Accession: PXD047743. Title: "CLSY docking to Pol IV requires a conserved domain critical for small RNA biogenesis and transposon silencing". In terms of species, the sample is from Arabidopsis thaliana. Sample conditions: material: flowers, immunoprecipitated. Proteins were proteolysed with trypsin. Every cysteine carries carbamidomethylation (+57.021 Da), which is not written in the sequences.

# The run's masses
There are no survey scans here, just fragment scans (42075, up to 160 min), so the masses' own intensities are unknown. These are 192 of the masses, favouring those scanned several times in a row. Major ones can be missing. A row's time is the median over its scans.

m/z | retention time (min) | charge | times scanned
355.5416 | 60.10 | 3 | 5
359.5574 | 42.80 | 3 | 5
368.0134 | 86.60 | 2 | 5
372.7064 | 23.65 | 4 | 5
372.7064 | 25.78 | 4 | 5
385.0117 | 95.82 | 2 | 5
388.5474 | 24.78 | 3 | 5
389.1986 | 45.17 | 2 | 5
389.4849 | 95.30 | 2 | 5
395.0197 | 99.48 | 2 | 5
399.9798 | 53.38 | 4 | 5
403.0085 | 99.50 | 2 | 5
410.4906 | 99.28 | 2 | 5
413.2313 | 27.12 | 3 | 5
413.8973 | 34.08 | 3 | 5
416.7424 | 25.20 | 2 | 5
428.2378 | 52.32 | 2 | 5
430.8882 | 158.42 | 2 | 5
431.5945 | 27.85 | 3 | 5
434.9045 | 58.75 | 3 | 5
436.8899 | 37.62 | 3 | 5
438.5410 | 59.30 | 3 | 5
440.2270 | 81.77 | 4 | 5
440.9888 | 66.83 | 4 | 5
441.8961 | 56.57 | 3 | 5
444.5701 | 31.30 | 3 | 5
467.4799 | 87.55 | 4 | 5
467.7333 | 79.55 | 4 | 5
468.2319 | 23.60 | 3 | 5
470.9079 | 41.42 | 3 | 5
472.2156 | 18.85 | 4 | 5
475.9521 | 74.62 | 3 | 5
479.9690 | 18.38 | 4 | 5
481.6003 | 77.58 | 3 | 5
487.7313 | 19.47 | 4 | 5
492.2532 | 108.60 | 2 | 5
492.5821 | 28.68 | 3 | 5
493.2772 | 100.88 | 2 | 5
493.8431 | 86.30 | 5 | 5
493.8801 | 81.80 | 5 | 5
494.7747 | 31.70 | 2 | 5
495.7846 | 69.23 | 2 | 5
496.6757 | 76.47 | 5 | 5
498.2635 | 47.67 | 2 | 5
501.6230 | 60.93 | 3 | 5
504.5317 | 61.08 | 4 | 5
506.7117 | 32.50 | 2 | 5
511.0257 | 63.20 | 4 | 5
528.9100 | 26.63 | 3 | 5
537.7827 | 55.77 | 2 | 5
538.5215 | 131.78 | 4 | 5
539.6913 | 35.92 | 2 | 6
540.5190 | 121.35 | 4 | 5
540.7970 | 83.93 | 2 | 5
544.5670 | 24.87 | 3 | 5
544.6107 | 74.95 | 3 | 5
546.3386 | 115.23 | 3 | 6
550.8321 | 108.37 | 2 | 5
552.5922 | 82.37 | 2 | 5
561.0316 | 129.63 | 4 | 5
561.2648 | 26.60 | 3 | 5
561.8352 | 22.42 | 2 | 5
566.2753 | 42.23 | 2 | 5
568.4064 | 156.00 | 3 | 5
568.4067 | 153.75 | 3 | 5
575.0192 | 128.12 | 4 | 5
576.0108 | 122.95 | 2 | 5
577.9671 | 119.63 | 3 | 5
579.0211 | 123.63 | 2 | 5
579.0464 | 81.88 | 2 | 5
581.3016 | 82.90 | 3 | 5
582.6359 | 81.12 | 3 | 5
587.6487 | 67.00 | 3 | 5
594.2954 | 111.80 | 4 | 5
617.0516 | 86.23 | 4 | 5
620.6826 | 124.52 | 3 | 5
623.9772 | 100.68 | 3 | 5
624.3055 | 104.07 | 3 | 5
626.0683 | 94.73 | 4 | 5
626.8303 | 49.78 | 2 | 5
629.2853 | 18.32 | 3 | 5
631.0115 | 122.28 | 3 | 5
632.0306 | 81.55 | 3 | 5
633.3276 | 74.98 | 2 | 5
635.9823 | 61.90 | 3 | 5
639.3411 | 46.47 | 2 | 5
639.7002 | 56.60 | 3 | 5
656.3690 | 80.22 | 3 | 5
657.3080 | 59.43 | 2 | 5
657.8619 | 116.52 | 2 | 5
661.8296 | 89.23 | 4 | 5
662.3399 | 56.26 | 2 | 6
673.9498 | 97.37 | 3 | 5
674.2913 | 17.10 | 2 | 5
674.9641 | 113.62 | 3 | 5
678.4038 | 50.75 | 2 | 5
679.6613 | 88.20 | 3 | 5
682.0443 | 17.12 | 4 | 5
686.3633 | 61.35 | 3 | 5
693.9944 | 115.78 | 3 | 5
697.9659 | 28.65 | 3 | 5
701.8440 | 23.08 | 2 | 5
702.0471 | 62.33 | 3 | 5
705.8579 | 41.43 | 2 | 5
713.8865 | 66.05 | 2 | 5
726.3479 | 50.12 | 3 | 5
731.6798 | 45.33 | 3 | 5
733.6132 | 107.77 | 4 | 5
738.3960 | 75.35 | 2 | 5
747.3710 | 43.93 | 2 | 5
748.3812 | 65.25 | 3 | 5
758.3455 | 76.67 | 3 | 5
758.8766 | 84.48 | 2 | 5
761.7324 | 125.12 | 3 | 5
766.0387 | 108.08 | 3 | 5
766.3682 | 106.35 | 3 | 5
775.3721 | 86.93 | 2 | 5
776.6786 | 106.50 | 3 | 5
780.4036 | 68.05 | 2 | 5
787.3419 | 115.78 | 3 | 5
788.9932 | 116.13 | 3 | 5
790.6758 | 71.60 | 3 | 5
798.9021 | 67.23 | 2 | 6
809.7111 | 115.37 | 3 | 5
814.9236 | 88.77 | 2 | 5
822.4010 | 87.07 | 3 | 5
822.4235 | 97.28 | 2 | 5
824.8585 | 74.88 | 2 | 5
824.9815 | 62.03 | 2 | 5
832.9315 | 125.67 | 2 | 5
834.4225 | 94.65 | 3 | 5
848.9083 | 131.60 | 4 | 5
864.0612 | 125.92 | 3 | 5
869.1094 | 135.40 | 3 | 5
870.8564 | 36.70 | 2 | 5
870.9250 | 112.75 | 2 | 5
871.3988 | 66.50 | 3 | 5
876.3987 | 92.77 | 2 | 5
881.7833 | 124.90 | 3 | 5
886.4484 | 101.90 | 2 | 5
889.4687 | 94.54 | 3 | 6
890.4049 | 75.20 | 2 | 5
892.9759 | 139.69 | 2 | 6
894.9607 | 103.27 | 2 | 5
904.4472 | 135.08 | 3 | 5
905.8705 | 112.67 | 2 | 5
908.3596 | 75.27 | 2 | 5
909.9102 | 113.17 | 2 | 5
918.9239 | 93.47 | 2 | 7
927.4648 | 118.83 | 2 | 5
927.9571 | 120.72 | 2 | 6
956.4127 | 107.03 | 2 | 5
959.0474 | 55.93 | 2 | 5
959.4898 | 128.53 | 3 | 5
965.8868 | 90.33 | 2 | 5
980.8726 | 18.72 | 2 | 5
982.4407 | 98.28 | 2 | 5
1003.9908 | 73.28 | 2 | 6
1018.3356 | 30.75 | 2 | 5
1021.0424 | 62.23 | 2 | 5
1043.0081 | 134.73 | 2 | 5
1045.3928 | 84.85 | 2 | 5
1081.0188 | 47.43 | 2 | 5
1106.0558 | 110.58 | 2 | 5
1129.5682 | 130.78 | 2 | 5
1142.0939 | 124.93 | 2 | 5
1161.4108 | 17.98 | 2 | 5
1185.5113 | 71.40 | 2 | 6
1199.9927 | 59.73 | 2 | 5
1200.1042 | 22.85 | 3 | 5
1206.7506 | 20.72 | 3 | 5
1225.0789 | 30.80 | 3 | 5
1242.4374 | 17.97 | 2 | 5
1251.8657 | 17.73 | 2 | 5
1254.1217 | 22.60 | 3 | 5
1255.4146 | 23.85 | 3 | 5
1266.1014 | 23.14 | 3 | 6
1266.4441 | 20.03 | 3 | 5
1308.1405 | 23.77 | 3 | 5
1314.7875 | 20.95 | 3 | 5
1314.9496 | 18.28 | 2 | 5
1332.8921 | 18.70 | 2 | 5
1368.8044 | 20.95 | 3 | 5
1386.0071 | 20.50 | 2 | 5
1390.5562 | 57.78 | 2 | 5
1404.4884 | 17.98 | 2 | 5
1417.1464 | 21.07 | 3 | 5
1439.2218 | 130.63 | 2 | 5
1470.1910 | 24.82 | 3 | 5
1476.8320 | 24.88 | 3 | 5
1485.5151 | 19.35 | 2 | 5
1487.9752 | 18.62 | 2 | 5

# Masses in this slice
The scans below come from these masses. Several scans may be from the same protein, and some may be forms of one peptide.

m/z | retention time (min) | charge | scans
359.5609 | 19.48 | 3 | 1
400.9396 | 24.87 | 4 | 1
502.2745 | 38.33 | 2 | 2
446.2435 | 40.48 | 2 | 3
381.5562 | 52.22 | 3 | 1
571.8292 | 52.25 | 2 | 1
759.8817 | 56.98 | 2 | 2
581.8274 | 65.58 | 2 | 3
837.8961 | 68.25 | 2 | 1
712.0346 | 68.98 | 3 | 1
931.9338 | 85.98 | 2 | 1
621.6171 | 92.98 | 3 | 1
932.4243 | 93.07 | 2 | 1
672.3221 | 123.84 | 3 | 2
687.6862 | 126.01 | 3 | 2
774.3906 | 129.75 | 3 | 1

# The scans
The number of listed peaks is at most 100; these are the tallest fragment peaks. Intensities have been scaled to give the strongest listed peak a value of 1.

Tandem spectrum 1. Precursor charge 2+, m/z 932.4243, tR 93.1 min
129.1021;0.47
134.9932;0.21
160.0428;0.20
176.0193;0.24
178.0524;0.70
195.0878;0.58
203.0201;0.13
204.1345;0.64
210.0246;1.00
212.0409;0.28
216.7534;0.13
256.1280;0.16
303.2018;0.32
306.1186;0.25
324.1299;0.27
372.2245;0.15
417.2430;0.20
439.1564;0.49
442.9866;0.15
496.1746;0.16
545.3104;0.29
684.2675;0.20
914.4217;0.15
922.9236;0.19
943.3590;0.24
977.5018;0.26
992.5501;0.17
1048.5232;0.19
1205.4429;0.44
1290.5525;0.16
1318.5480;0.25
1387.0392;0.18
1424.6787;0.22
Peak assignments: {"y2": 204.1345, "b2": 195.0878, "b4": 439.1564, "y1-18": 129.1021, "b12": 1205.4429, "y3": 303.2018, "y5": 545.3104, "b3": 324.1299, "y9": 977.5018, "b13": 1318.5480, "b3-18": 306.1186, "b10": 943.3590, "y14": 1424.6787, "y4": 417.2430, "b7": 684.2675, "precursor-18^2": 922.9236, "y10": 1048.5232, "b5": 496.1746}
Proposed sequence: HGEN(+0.98)GSTMAGFDIQNVGK at M+1 (very likely, 90%)
Protein: Translocase of chloroplast 159, chloroplastic (TOC159, O81283)

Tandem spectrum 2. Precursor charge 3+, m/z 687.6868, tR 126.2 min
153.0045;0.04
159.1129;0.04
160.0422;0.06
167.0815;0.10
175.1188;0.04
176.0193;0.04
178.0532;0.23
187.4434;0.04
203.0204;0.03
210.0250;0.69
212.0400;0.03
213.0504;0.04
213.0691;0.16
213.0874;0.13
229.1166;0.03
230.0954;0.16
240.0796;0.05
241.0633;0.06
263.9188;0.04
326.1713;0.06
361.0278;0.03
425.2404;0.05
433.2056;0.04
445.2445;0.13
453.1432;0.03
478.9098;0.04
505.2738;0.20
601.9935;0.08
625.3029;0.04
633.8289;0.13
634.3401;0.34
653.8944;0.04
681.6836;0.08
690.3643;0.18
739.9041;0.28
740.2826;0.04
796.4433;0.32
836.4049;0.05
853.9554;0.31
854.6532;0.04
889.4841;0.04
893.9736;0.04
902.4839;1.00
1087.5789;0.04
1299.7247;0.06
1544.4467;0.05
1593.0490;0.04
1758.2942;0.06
Peak assignments: {"y15^2": 902.4839, "y16^3": 634.3401, "y13^2": 796.4433, "y14^2": 853.9554, "y12^2": 739.9041, "y4": 505.2738, "y11^2": 690.3643, "a2": 230.0954, "y10^2": 633.8289, "int. PD": 213.0874, "y7^2": 445.2445, "precursor-18^3": 681.6836, "y15^3": 601.9935, "int. PDI": 326.1713, "int. PDIV": 425.2404, "b2-18": 240.0796, "y1": 175.1188, "y15-17^2": 893.9736, "y7": 889.4841, "int. DI": 229.1166}
Proposed sequence: CPPDIVLYVDRLDTQTR (near certain, 99%)
Protein: Translocase of chloroplast 159, chloroplastic (TOC159, O81283)

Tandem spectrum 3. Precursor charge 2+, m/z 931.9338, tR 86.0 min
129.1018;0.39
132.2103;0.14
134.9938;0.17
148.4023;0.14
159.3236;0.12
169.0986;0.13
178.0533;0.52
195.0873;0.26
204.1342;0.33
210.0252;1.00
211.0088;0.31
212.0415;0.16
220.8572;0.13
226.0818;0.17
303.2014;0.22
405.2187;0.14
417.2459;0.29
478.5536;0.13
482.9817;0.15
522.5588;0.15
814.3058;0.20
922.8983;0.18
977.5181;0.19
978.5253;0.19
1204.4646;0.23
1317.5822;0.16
Peak assignments: {"y1-18": 129.1018, "y2": 204.1342, "y4": 417.2459, "b2": 195.0873, "b12": 1204.4646, "y3": 303.2014, "b8": 814.3058, "y9 isotope": 978.5253, "y9": 977.5181}
Proposed sequence: HGENGSTMAGFDIQNVGK at M+1 (very likely, 90%)
Protein: Translocase of chloroplast 159, chloroplastic (TOC159, O81283)

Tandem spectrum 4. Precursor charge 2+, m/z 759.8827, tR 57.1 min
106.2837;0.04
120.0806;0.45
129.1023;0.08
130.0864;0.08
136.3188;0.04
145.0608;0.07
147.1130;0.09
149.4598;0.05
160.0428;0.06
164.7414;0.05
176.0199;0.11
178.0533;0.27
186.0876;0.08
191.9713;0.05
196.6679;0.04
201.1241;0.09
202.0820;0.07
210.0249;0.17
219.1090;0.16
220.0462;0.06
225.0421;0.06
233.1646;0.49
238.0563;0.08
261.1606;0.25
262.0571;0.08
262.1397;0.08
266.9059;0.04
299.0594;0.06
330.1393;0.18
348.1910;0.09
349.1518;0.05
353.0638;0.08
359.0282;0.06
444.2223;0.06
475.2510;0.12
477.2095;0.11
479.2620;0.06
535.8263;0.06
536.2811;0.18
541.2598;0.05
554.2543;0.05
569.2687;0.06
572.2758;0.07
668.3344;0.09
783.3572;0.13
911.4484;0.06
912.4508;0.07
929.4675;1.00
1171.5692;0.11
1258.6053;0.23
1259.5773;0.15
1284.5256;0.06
Peak assignments: {"y9": 929.4675, "a2": 233.1646, "F immonium": 120.0806, "b2": 261.1606, "y13": 1258.6053, "int. SGGQ": 330.1393, "y4": 475.2510, "y12": 1171.5692, "y1": 147.1130, "int. LS": 201.1241, "b3": 348.1910, "y2": 262.1397, "int. GQ": 186.0876, "y1-17": 130.0864, "y1-18": 129.1023, "int. SGG": 202.0820, "y9-17": 912.4508, "int. SG": 145.0608, "b5-18": 444.2223, "int. PGTAQN": 569.2687}
Proposed sequence: FLSGGQPGTAQNVDK (very likely, 90%)
Protein: Peroxisomal membrane protein 11D (PEX11D, O80845)

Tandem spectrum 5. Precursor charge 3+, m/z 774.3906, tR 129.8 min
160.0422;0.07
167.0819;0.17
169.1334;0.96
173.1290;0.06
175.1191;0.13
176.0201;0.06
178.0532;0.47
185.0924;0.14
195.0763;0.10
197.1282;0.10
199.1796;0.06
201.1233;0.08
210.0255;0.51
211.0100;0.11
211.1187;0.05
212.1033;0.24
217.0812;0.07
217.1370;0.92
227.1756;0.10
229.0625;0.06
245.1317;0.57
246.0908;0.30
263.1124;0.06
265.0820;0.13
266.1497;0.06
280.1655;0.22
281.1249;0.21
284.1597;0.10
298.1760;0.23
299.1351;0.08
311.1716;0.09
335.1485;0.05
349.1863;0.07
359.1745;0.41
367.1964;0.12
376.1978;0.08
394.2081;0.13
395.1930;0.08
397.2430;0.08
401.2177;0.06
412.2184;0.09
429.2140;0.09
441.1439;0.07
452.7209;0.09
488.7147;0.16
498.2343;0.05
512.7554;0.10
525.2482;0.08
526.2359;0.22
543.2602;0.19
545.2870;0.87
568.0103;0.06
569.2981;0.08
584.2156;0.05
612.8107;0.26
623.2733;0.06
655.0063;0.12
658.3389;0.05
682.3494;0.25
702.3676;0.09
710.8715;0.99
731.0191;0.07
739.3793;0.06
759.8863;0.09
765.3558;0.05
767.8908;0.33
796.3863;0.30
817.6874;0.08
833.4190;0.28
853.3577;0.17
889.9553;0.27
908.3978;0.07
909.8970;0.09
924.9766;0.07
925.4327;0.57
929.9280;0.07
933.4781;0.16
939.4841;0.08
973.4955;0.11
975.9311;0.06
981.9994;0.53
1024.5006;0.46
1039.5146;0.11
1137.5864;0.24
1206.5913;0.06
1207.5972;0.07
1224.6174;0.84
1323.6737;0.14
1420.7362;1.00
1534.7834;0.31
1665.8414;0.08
Peak assignments: {"y12": 1420.7362, "y12^2": 710.8715, "int. PV-28": 169.1334, "a2": 217.1370, "y4": 545.2870, "y10": 1224.6174, "b2": 245.1317, "y7": 925.4327, "y17^2": 981.9994, "y8": 1024.5006, "b3": 359.1745, "y13^2": 767.8908, "y13": 1534.7834, "y6": 796.3863, "int. MN": 246.0908, "y14^2": 833.4190, "y15^2": 889.9553, "y10^2": 612.8107, "y5": 682.3494, "y9": 1137.5864, "int. NP": 212.1033, "int. PSL": 298.1760, "int. PSL-18": 280.1655, "b5-17": 526.2359, "int. NPS-18": 281.1249, "b5": 543.2602, "int. PS-18": 167.0819, "y16^2": 933.4781, "y11": 1323.6737, "int. PS": 185.0924, "y1": 175.1191, "y17^3": 655.0063, "y17-17^2": 973.4955, "int. PVS": 284.1597, "int. PV": 197.1282, "y8^2": 512.7554, "int. PSLM": 429.2140, "int. NPV": 311.1716, "int. NPSL": 412.2184, "y12-17^2": 702.3676, "int. SL": 201.1233, "int. NPS": 299.1351, "y14": 1665.8414, "y9^2": 569.2981, "b5-18": 525.2482, "int. PVSL": 397.2430, "y7-17": 908.3978, "y10-17": 1207.5972, "int. SL-28": 173.1290, "y10-18": 1206.5913, "int. PVS-18": 266.1497, "y2": 335.1485}
Proposed sequence: LMNPSLMNPVSLVENHPLCR (near certain, 99%)
Protein: Translocase of chloroplast 159, chloroplastic (TOC159, O81283)

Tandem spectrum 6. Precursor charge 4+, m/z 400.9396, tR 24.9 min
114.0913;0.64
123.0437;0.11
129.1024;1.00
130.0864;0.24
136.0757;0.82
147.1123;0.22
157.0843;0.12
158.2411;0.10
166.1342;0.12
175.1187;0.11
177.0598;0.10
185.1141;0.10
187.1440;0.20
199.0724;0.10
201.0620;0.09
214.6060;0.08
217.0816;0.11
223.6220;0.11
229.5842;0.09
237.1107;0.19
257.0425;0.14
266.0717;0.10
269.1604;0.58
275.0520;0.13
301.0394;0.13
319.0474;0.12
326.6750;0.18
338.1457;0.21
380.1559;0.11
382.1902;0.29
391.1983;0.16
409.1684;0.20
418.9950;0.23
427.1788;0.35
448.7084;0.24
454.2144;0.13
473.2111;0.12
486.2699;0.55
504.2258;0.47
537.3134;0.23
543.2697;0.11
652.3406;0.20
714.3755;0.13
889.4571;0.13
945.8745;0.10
Peak assignments: {"y1-18": 129.1024, "Y immonium": 136.0757, "y4^2": 269.1604, "y8-17^2": 504.2258, "y6-18^2": 382.1902, "y1-17": 130.0864, "y7^2": 448.7084, "y4": 537.3134, "y1": 147.1123, "y5": 652.3406, "y5^2": 326.6750, "y6^2": 391.1983}
Proposed sequence: NGNKYQDEDYRAK (very likely, 90%)
Protein: Peroxisomal membrane protein 11D (PEX11D, O80845)

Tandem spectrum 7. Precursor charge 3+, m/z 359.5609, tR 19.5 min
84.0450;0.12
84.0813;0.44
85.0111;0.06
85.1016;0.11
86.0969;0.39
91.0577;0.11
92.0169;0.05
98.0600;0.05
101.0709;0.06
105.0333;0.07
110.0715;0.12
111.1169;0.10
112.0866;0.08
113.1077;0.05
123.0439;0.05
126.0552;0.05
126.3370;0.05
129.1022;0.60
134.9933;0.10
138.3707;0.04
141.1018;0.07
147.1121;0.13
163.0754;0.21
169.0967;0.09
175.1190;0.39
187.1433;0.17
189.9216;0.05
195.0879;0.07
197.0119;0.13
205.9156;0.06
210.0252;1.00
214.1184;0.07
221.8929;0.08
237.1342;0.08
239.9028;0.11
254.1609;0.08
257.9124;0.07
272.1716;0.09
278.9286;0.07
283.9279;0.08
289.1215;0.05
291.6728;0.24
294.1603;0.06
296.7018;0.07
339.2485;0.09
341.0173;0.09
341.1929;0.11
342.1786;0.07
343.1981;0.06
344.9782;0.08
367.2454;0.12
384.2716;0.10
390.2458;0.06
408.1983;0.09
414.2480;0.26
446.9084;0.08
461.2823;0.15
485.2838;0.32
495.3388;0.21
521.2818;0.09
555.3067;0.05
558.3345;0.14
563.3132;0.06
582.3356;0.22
Peak assignments: {"K-17 immonium": 84.0813, "L/I immonium": 86.0969, "y1": 175.1190, "y5": 485.2838, "y4": 414.2480, "y6^2": 291.6728, "y6": 582.3356, "b4": 495.3388, "b3": 367.2454, "y2": 272.1716, "a3": 339.2485, "R-17 immonium": 112.0866, "b2": 254.1609, "b2-17": 237.1342, "b5^2": 296.7018, "int. AAA": 214.1184}
Proposed sequence: RPLKPAAAPR (near certain, 99%)
Protein: Translocase of chloroplast 159, chloroplastic (TOC159, O81283)

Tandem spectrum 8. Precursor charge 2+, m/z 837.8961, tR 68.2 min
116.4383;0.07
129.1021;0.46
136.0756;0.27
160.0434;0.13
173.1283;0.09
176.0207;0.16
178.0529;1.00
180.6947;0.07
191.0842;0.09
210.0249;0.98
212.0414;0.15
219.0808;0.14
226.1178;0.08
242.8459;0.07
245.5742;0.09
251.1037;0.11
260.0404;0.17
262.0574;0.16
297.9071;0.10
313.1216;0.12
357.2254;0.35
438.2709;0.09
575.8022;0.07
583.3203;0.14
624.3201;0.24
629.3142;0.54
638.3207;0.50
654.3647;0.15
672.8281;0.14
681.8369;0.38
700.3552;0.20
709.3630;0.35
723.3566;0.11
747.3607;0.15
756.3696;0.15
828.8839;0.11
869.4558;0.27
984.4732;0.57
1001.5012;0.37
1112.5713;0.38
Peak assignments: {"b9": 984.4732, "b11-18^2": 629.3142, "b11^2": 638.3207, "b12^2": 681.8369, "b10": 1112.5713, "b3": 357.2254, "Y immonium": 136.0756, "b8": 869.4558, "b6": 654.3647, "b13^2": 747.3607, "b5": 583.3203, "b12-18^2": 672.8281, "int. SM": 219.0808, "y2": 313.1216, "int. YS": 251.1037, "precursor-18^2": 828.8839, "a2": 173.1283, "int. SM-28": 191.0842}
Proposed sequence: SIRPEATNDKYSMY (near certain, 99%)
Protein: Translocase of chloroplast 159, chloroplastic (TOC159, O81283)

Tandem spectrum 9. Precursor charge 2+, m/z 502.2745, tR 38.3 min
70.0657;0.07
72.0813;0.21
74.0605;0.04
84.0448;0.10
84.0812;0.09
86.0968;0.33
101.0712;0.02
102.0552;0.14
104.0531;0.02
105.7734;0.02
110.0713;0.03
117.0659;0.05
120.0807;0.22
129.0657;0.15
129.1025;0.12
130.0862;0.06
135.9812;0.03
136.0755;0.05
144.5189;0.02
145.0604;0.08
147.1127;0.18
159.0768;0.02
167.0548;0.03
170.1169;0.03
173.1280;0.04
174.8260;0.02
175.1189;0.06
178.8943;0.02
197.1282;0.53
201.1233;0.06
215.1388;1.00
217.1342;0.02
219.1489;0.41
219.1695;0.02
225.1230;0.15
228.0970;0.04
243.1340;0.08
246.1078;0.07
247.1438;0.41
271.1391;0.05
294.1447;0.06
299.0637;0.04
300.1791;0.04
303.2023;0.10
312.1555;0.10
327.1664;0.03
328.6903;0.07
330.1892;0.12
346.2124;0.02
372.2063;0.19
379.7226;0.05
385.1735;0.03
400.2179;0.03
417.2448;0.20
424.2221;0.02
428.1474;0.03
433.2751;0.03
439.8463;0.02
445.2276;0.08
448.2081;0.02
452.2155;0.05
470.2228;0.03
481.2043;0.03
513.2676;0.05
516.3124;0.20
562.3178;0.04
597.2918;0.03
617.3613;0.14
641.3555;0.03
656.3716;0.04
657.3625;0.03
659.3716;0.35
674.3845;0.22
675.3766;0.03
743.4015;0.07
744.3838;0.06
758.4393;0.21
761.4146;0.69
Peak assignments: {"a2": 215.1388, "y8": 761.4146, "L/I immonium": 86.0968, "y7": 674.3845, "V immonium": 72.0813, "y4": 417.2448, "y5": 516.3124, "y8-18^2": 372.2063, "y1": 147.1127, "b2-18": 225.1230, "y6": 617.3613, "a1": 102.0552, "y1-18": 129.1025, "E-18 immonium": 84.0448, "y3": 303.2023, "b3-18": 312.1555, "K-17 immonium": 84.0812, "int. SG": 145.0604, "b2": 243.1340, "y7-18^2": 328.6903, "y8-18": 743.4015, "int. SGT": 246.1078, "int. IS": 201.1233, "y1-17": 130.0862, "y8-17": 744.3838, "int. VNG": 271.1391, "int. SG-28": 117.0659, "int. SGT-18": 228.0970, "T immonium": 74.0605, "y6-18^2": 300.1791, "int. IS-28": 173.1280, "y7-18": 656.3716, "y4-17": 400.2179, "y7-17": 657.3625, "b5-18": 470.2228, "int. GT": 159.0768}
Proposed sequence: EISGTVNGVK (near certain, 99%)
Protein: Translocase of chloroplast 159, chloroplastic (TOC159, O81283)

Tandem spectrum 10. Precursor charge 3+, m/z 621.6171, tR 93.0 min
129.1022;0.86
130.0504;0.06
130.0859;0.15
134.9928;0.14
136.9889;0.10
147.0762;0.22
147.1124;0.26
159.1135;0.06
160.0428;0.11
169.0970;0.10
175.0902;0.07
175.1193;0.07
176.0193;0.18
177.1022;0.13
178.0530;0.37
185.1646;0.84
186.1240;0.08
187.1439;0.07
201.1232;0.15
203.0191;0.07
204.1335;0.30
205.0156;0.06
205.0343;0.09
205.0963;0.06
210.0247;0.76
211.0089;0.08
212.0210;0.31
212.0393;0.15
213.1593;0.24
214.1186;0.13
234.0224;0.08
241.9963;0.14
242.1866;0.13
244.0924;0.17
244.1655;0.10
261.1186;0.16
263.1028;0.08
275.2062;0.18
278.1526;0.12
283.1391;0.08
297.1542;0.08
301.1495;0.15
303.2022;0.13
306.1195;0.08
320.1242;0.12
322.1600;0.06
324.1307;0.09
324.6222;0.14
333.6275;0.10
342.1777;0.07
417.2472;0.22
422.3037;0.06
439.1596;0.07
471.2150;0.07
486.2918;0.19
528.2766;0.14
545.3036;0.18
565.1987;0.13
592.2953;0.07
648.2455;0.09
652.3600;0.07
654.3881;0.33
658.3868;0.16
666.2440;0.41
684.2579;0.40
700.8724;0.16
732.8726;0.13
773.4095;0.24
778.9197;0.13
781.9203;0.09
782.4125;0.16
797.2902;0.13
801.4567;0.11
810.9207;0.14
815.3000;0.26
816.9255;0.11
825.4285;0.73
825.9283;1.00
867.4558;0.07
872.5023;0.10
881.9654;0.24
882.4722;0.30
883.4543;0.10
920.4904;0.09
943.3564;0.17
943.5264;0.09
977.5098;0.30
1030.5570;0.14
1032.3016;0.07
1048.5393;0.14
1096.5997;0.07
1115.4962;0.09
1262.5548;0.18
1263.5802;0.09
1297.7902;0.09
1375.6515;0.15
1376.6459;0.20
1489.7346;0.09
Peak assignments: {"y1-18": 129.1022, "b7-18": 666.2440, "b7": 684.2579, "y9": 977.5098, "y2": 204.1335, "b8": 815.3000, "y1": 147.1124, "y7": 773.4095, "y4": 417.2472, "y5": 545.3036, "b10": 943.3564, "y6": 658.3868, "y1-17": 130.0859, "y5-17": 528.2766, "y10": 1048.5393, "b8-18": 797.2902, "b6-18": 565.1987, "y3": 303.2022, "int. GFD": 320.1242, "b7-18^2": 333.6275, "b3": 324.1307, "y8": 920.4904, "y2-18": 186.1240, "b3-18": 306.1195, "b4": 439.1596, "int. QNV": 342.1777}
Proposed sequence: HGEN(+0.98)GSTMAGFDIQNVGK (near certain, 98%)
Protein: Translocase of chloroplast 159, chloroplastic (TOC159, O81283)

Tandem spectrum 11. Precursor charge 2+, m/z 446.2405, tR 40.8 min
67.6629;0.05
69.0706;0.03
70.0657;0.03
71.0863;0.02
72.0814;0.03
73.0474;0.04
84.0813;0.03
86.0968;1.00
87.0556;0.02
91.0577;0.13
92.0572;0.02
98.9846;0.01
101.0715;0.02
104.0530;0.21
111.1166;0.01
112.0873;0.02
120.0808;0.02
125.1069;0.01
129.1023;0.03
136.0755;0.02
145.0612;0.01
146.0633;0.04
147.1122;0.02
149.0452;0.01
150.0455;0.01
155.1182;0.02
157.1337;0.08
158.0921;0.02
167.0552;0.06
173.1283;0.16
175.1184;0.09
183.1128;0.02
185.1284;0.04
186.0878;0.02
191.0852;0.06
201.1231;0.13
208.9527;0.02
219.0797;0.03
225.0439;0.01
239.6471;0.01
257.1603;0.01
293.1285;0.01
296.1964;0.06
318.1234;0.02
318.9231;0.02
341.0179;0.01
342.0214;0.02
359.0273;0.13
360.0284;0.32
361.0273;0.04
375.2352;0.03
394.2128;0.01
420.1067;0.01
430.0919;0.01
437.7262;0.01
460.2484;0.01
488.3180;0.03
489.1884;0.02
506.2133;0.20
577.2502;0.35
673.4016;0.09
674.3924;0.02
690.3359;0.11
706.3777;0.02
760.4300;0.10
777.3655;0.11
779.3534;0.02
Peak assignments: {"L/I immonium": 86.0968, "M immonium": 104.0530, "y7": 760.4300, "y1": 175.1184, "y6": 673.4016, "a2": 191.0852, "V immonium": 72.0814, "y4": 488.3180, "y3": 375.2352, "b2": 219.0797, "y1-17": 158.0921, "Q immonium": 101.0715, "R-17 immonium": 112.0873, "y2-17": 257.1603, "precursor-17^2": 437.7262}
Proposed sequence: MSGQITVR (likely, 65%)
Protein: Translocase of chloroplast 159, chloroplastic (TOC159, O81283), if the peptide is right
Likely also present: LSIAGNCR (2+, m/z 445.73): b2 201.1231, y4 506.2133, y5 577.2502, y6 690.3359, y7 777.3655

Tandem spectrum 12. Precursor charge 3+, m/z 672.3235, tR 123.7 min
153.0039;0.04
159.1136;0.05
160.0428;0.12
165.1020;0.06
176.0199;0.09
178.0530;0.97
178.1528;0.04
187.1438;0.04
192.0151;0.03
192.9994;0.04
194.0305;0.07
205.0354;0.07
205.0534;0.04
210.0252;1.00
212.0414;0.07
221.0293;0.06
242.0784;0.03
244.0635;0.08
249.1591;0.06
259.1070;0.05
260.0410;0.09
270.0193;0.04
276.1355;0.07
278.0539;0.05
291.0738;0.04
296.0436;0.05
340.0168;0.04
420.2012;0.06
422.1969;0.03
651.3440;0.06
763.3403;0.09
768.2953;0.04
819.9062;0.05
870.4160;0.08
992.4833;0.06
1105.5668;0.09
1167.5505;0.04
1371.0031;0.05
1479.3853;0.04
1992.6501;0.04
Peak assignments: {"y7": 763.3403, "y10": 1105.5668, "y16^2": 870.4160, "b2": 276.1355, "y4": 420.2012, "y9": 992.4833, "b2-17": 259.1070, "y15^2": 819.9062}
Proposed sequence: FQTMSDSIITKIDDMGGR (very likely, 90%)
Protein: Heat shock factor-binding protein (HSBP, Q8GW48)

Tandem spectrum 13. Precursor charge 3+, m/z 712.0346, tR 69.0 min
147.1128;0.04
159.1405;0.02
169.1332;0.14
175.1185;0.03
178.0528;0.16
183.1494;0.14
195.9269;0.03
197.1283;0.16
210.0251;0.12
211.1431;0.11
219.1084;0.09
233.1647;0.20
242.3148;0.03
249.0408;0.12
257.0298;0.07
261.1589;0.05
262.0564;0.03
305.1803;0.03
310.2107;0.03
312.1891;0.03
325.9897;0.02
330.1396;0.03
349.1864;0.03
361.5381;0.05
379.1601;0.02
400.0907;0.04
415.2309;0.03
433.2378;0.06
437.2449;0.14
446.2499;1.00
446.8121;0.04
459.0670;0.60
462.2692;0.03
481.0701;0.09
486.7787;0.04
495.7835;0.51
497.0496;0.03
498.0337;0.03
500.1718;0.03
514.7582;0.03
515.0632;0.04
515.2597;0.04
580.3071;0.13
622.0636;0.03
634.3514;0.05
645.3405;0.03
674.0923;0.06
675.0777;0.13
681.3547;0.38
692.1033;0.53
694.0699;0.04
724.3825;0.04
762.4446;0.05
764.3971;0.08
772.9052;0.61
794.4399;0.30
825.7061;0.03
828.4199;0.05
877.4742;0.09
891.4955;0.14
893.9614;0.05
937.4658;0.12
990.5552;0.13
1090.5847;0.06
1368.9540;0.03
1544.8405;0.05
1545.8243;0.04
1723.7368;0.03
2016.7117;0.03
Compared with scan 4, the neutral mass is about 615.33 Da heavier. The peaks in common include scan 4's b2. Shifted by that mass: that scan's y1 to 762.4446 (y7 here), y2 to 877.4742 (y8 here), y4 to 1090.5847 (y10 here).
Peak assignments: {"y15^2": 772.9052, "a2": 233.1647, "y19^2": 937.4658, "y8": 877.4742, "y15-17^2": 764.3971, "y10": 1090.5847, "b2": 261.1589, "y7": 762.4446, "y6": 634.3514, "y18^2": 893.9614, "y16-17^2": 828.4199, "y14^2": 724.3825, "y12^2": 645.3405, "y1": 175.1185}
Proposed sequence: FLSGGQPGTAQNVDKSTSLAR (near certain, 99%)
Protein: Peroxisomal membrane protein 11D (PEX11D, O80845)

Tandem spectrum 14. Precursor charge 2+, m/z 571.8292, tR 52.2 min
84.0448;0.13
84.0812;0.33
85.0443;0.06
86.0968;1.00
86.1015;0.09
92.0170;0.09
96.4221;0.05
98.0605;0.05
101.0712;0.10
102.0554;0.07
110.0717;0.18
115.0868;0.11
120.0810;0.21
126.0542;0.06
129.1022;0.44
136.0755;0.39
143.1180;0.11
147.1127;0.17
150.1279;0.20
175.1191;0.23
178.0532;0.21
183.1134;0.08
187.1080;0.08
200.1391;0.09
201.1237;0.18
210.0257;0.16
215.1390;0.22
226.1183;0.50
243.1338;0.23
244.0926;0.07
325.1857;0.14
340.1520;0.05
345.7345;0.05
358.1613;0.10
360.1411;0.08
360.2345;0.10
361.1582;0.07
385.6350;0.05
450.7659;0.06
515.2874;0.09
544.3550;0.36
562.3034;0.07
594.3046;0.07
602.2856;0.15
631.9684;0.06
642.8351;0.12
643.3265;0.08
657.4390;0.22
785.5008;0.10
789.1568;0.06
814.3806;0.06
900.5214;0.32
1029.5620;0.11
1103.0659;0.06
Peak assignments: {"L/I immonium": 86.0968, "y5": 544.3550, "K-17 immonium": 84.0812, "y8": 900.5214, "b2": 243.1338, "y1": 175.1191, "a2": 215.1390, "y6": 657.4390, "E-18 immonium": 84.0448, "y9": 1029.5620, "y7": 785.5008, "b3": 358.1613, "y3": 360.2345, "Q immonium": 101.0712, "y9^2": 515.2874, "E immonium": 102.0554, "y8^2": 450.7659, "b3-18": 340.1520}
Proposed sequence: LEDQIALGKR (near certain, 99%)
Protein: Translocase of chloroplast 159, chloroplastic (TOC159, O81283)

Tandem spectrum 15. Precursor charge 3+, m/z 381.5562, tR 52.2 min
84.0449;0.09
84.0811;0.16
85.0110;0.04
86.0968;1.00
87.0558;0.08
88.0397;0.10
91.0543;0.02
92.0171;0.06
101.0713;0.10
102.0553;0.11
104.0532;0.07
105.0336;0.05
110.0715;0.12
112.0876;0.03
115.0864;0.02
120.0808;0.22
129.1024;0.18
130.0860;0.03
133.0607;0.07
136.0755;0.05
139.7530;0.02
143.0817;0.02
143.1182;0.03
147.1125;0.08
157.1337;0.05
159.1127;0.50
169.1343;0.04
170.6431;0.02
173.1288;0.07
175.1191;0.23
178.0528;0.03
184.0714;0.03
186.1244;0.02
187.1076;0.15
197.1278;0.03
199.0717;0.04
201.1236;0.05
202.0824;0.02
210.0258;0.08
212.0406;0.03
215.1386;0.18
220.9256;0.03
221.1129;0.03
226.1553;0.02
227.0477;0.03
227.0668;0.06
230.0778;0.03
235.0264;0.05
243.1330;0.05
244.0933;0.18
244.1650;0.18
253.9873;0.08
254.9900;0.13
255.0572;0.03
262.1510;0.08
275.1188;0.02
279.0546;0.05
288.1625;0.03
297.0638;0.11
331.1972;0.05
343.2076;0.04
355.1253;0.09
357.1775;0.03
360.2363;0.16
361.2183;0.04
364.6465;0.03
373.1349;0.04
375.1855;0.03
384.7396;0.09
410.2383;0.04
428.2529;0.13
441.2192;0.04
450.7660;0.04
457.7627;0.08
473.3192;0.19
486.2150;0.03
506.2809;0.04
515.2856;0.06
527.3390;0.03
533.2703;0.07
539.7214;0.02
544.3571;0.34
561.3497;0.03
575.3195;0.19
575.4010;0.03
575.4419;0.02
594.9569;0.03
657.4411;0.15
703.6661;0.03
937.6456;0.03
The same neutral mass as scan 14, in a different charge state and at about the same time. Recurring here: scan 14's b2, y1, y3, y5, y6, y8^2 and y9^2.
Peak assignments: {"L/I immonium": 86.0968, "y5": 544.3571, "y1": 175.1191, "y4": 473.3192, "a2": 215.1386, "y3": 360.2363, "K-17 immonium": 84.0811, "y6": 657.4411, "E immonium": 102.0553, "D immonium": 88.0397, "Q immonium": 101.0713, "E-18 immonium": 84.0449, "y7-17^2": 384.7396, "int. EDQ-18": 355.1253, "y9^2": 515.2856, "b2": 243.1330, "y9-18^2": 506.2809, "int. EDQ": 373.1349, "y8^2": 450.7660, "y3-17": 343.2076, "int. DQI": 357.1775, "R-17 immonium": 112.0876, "b4": 486.2150}
Proposed sequence: LEDQIALGKR (near certain, 99%)
Protein: Translocase of chloroplast 159, chloroplastic (TOC159, O81283)

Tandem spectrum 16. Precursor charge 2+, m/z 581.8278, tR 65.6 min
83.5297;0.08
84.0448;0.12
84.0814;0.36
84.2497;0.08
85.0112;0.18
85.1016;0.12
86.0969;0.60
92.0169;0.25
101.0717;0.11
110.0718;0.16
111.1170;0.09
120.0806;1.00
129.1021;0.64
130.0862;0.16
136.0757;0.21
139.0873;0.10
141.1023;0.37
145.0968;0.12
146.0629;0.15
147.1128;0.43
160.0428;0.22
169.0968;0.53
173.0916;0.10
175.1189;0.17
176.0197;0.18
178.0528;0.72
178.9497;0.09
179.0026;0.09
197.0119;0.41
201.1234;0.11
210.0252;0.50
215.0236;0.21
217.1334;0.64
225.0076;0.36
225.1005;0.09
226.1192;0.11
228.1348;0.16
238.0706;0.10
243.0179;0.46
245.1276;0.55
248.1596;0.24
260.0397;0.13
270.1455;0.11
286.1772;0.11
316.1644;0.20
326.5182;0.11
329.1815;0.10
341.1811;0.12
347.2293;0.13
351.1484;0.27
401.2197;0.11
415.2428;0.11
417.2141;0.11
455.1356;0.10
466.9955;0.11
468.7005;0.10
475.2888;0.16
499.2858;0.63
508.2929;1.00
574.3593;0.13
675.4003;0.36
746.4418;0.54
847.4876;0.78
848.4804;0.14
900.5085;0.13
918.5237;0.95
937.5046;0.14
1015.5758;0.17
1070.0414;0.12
Peak assignments: {"F immonium": 120.0806, "y10^2": 508.2929, "y9": 918.5237, "y8": 847.4876, "y1-18": 129.1021, "a2": 217.1334, "y10-18^2": 499.2858, "b2": 245.1276, "y7": 746.4418, "int. PA": 169.0968, "y1": 147.1128, "int. PA-28": 141.1023, "y6": 675.4003, "K-17 immonium": 84.0814, "y2": 248.1596, "b3": 316.1644, "y10": 1015.5758, "y4": 475.2888, "int. VQ": 228.1348, "y1-17": 130.0862, "y3": 347.2293, "y9-18": 900.5085, "y5": 574.3593, "int. AT-28": 145.0968, "int. PATA": 341.1811, "Q-17 immonium": 84.0448, "y8-18^2": 415.2428, "int. TV": 201.1234, "int. PAT": 270.1455, "b4": 417.2141, "Q immonium": 101.0717, "int. TVQ": 329.1815, "int. AT": 173.0916}
Proposed sequence: FPATATVQVTK (near certain, 99%)
Protein: Translocase of chloroplast 159, chloroplastic (TOC159, O81283)

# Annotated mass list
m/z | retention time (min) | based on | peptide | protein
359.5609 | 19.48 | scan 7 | RPLKPAAAPR | TOC159
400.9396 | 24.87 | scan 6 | NGNKYQDEDYRAK | PEX11D
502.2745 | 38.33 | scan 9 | EISGTVNGVK | TOC159
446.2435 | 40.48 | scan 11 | MSGQITVR (uncertain) | TOC159, if the peptide is right
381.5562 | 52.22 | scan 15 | LEDQIALGKR | TOC159
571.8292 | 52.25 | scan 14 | LEDQIALGKR | TOC159
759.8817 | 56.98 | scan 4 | FLSGGQPGTAQNVDK | PEX11D
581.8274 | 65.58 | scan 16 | FPATATVQVTK | TOC159
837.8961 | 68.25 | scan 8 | SIRPEATNDKYSMY | TOC159
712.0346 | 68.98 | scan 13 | FLSGGQPGTAQNVDKSTSLAR | PEX11D
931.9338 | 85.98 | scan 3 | HGENGSTMAGFDIQNVGK at M+1 | TOC159
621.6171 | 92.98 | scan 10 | HGEN(+0.98)GSTMAGFDIQNVGK | TOC159
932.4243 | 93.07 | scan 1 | HGEN(+0.98)GSTMAGFDIQNVGK at M+1 | TOC159
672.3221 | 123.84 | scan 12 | FQTMSDSIITKIDDMGGR | HSBP
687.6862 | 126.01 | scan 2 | CPPDIVLYVDRLDTQTR | TOC159
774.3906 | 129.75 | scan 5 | LMNPSLMNPVSLVENHPLCR | TOC159

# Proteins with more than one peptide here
- Scans 1, 2, 3, 5, 7, 8, 9, 10, 14, 15 and 16: 8 peptides of Translocase of chloroplast 159, chloroplastic (TOC159, O81283). These scans cover residues 748-757, 895-904, 937-953, 1022-1041, 1288-1298, 1315-1332, 1371-1380 and 1490-1503 of its 1503 residues. Scan 11 may belong here too.
- Scans 4, 6 and 13: 3 peptides of Peroxisomal membrane protein 11D (PEX11D, O80845). These scans cover residues 38-58 and 162-174 of its 236 residues.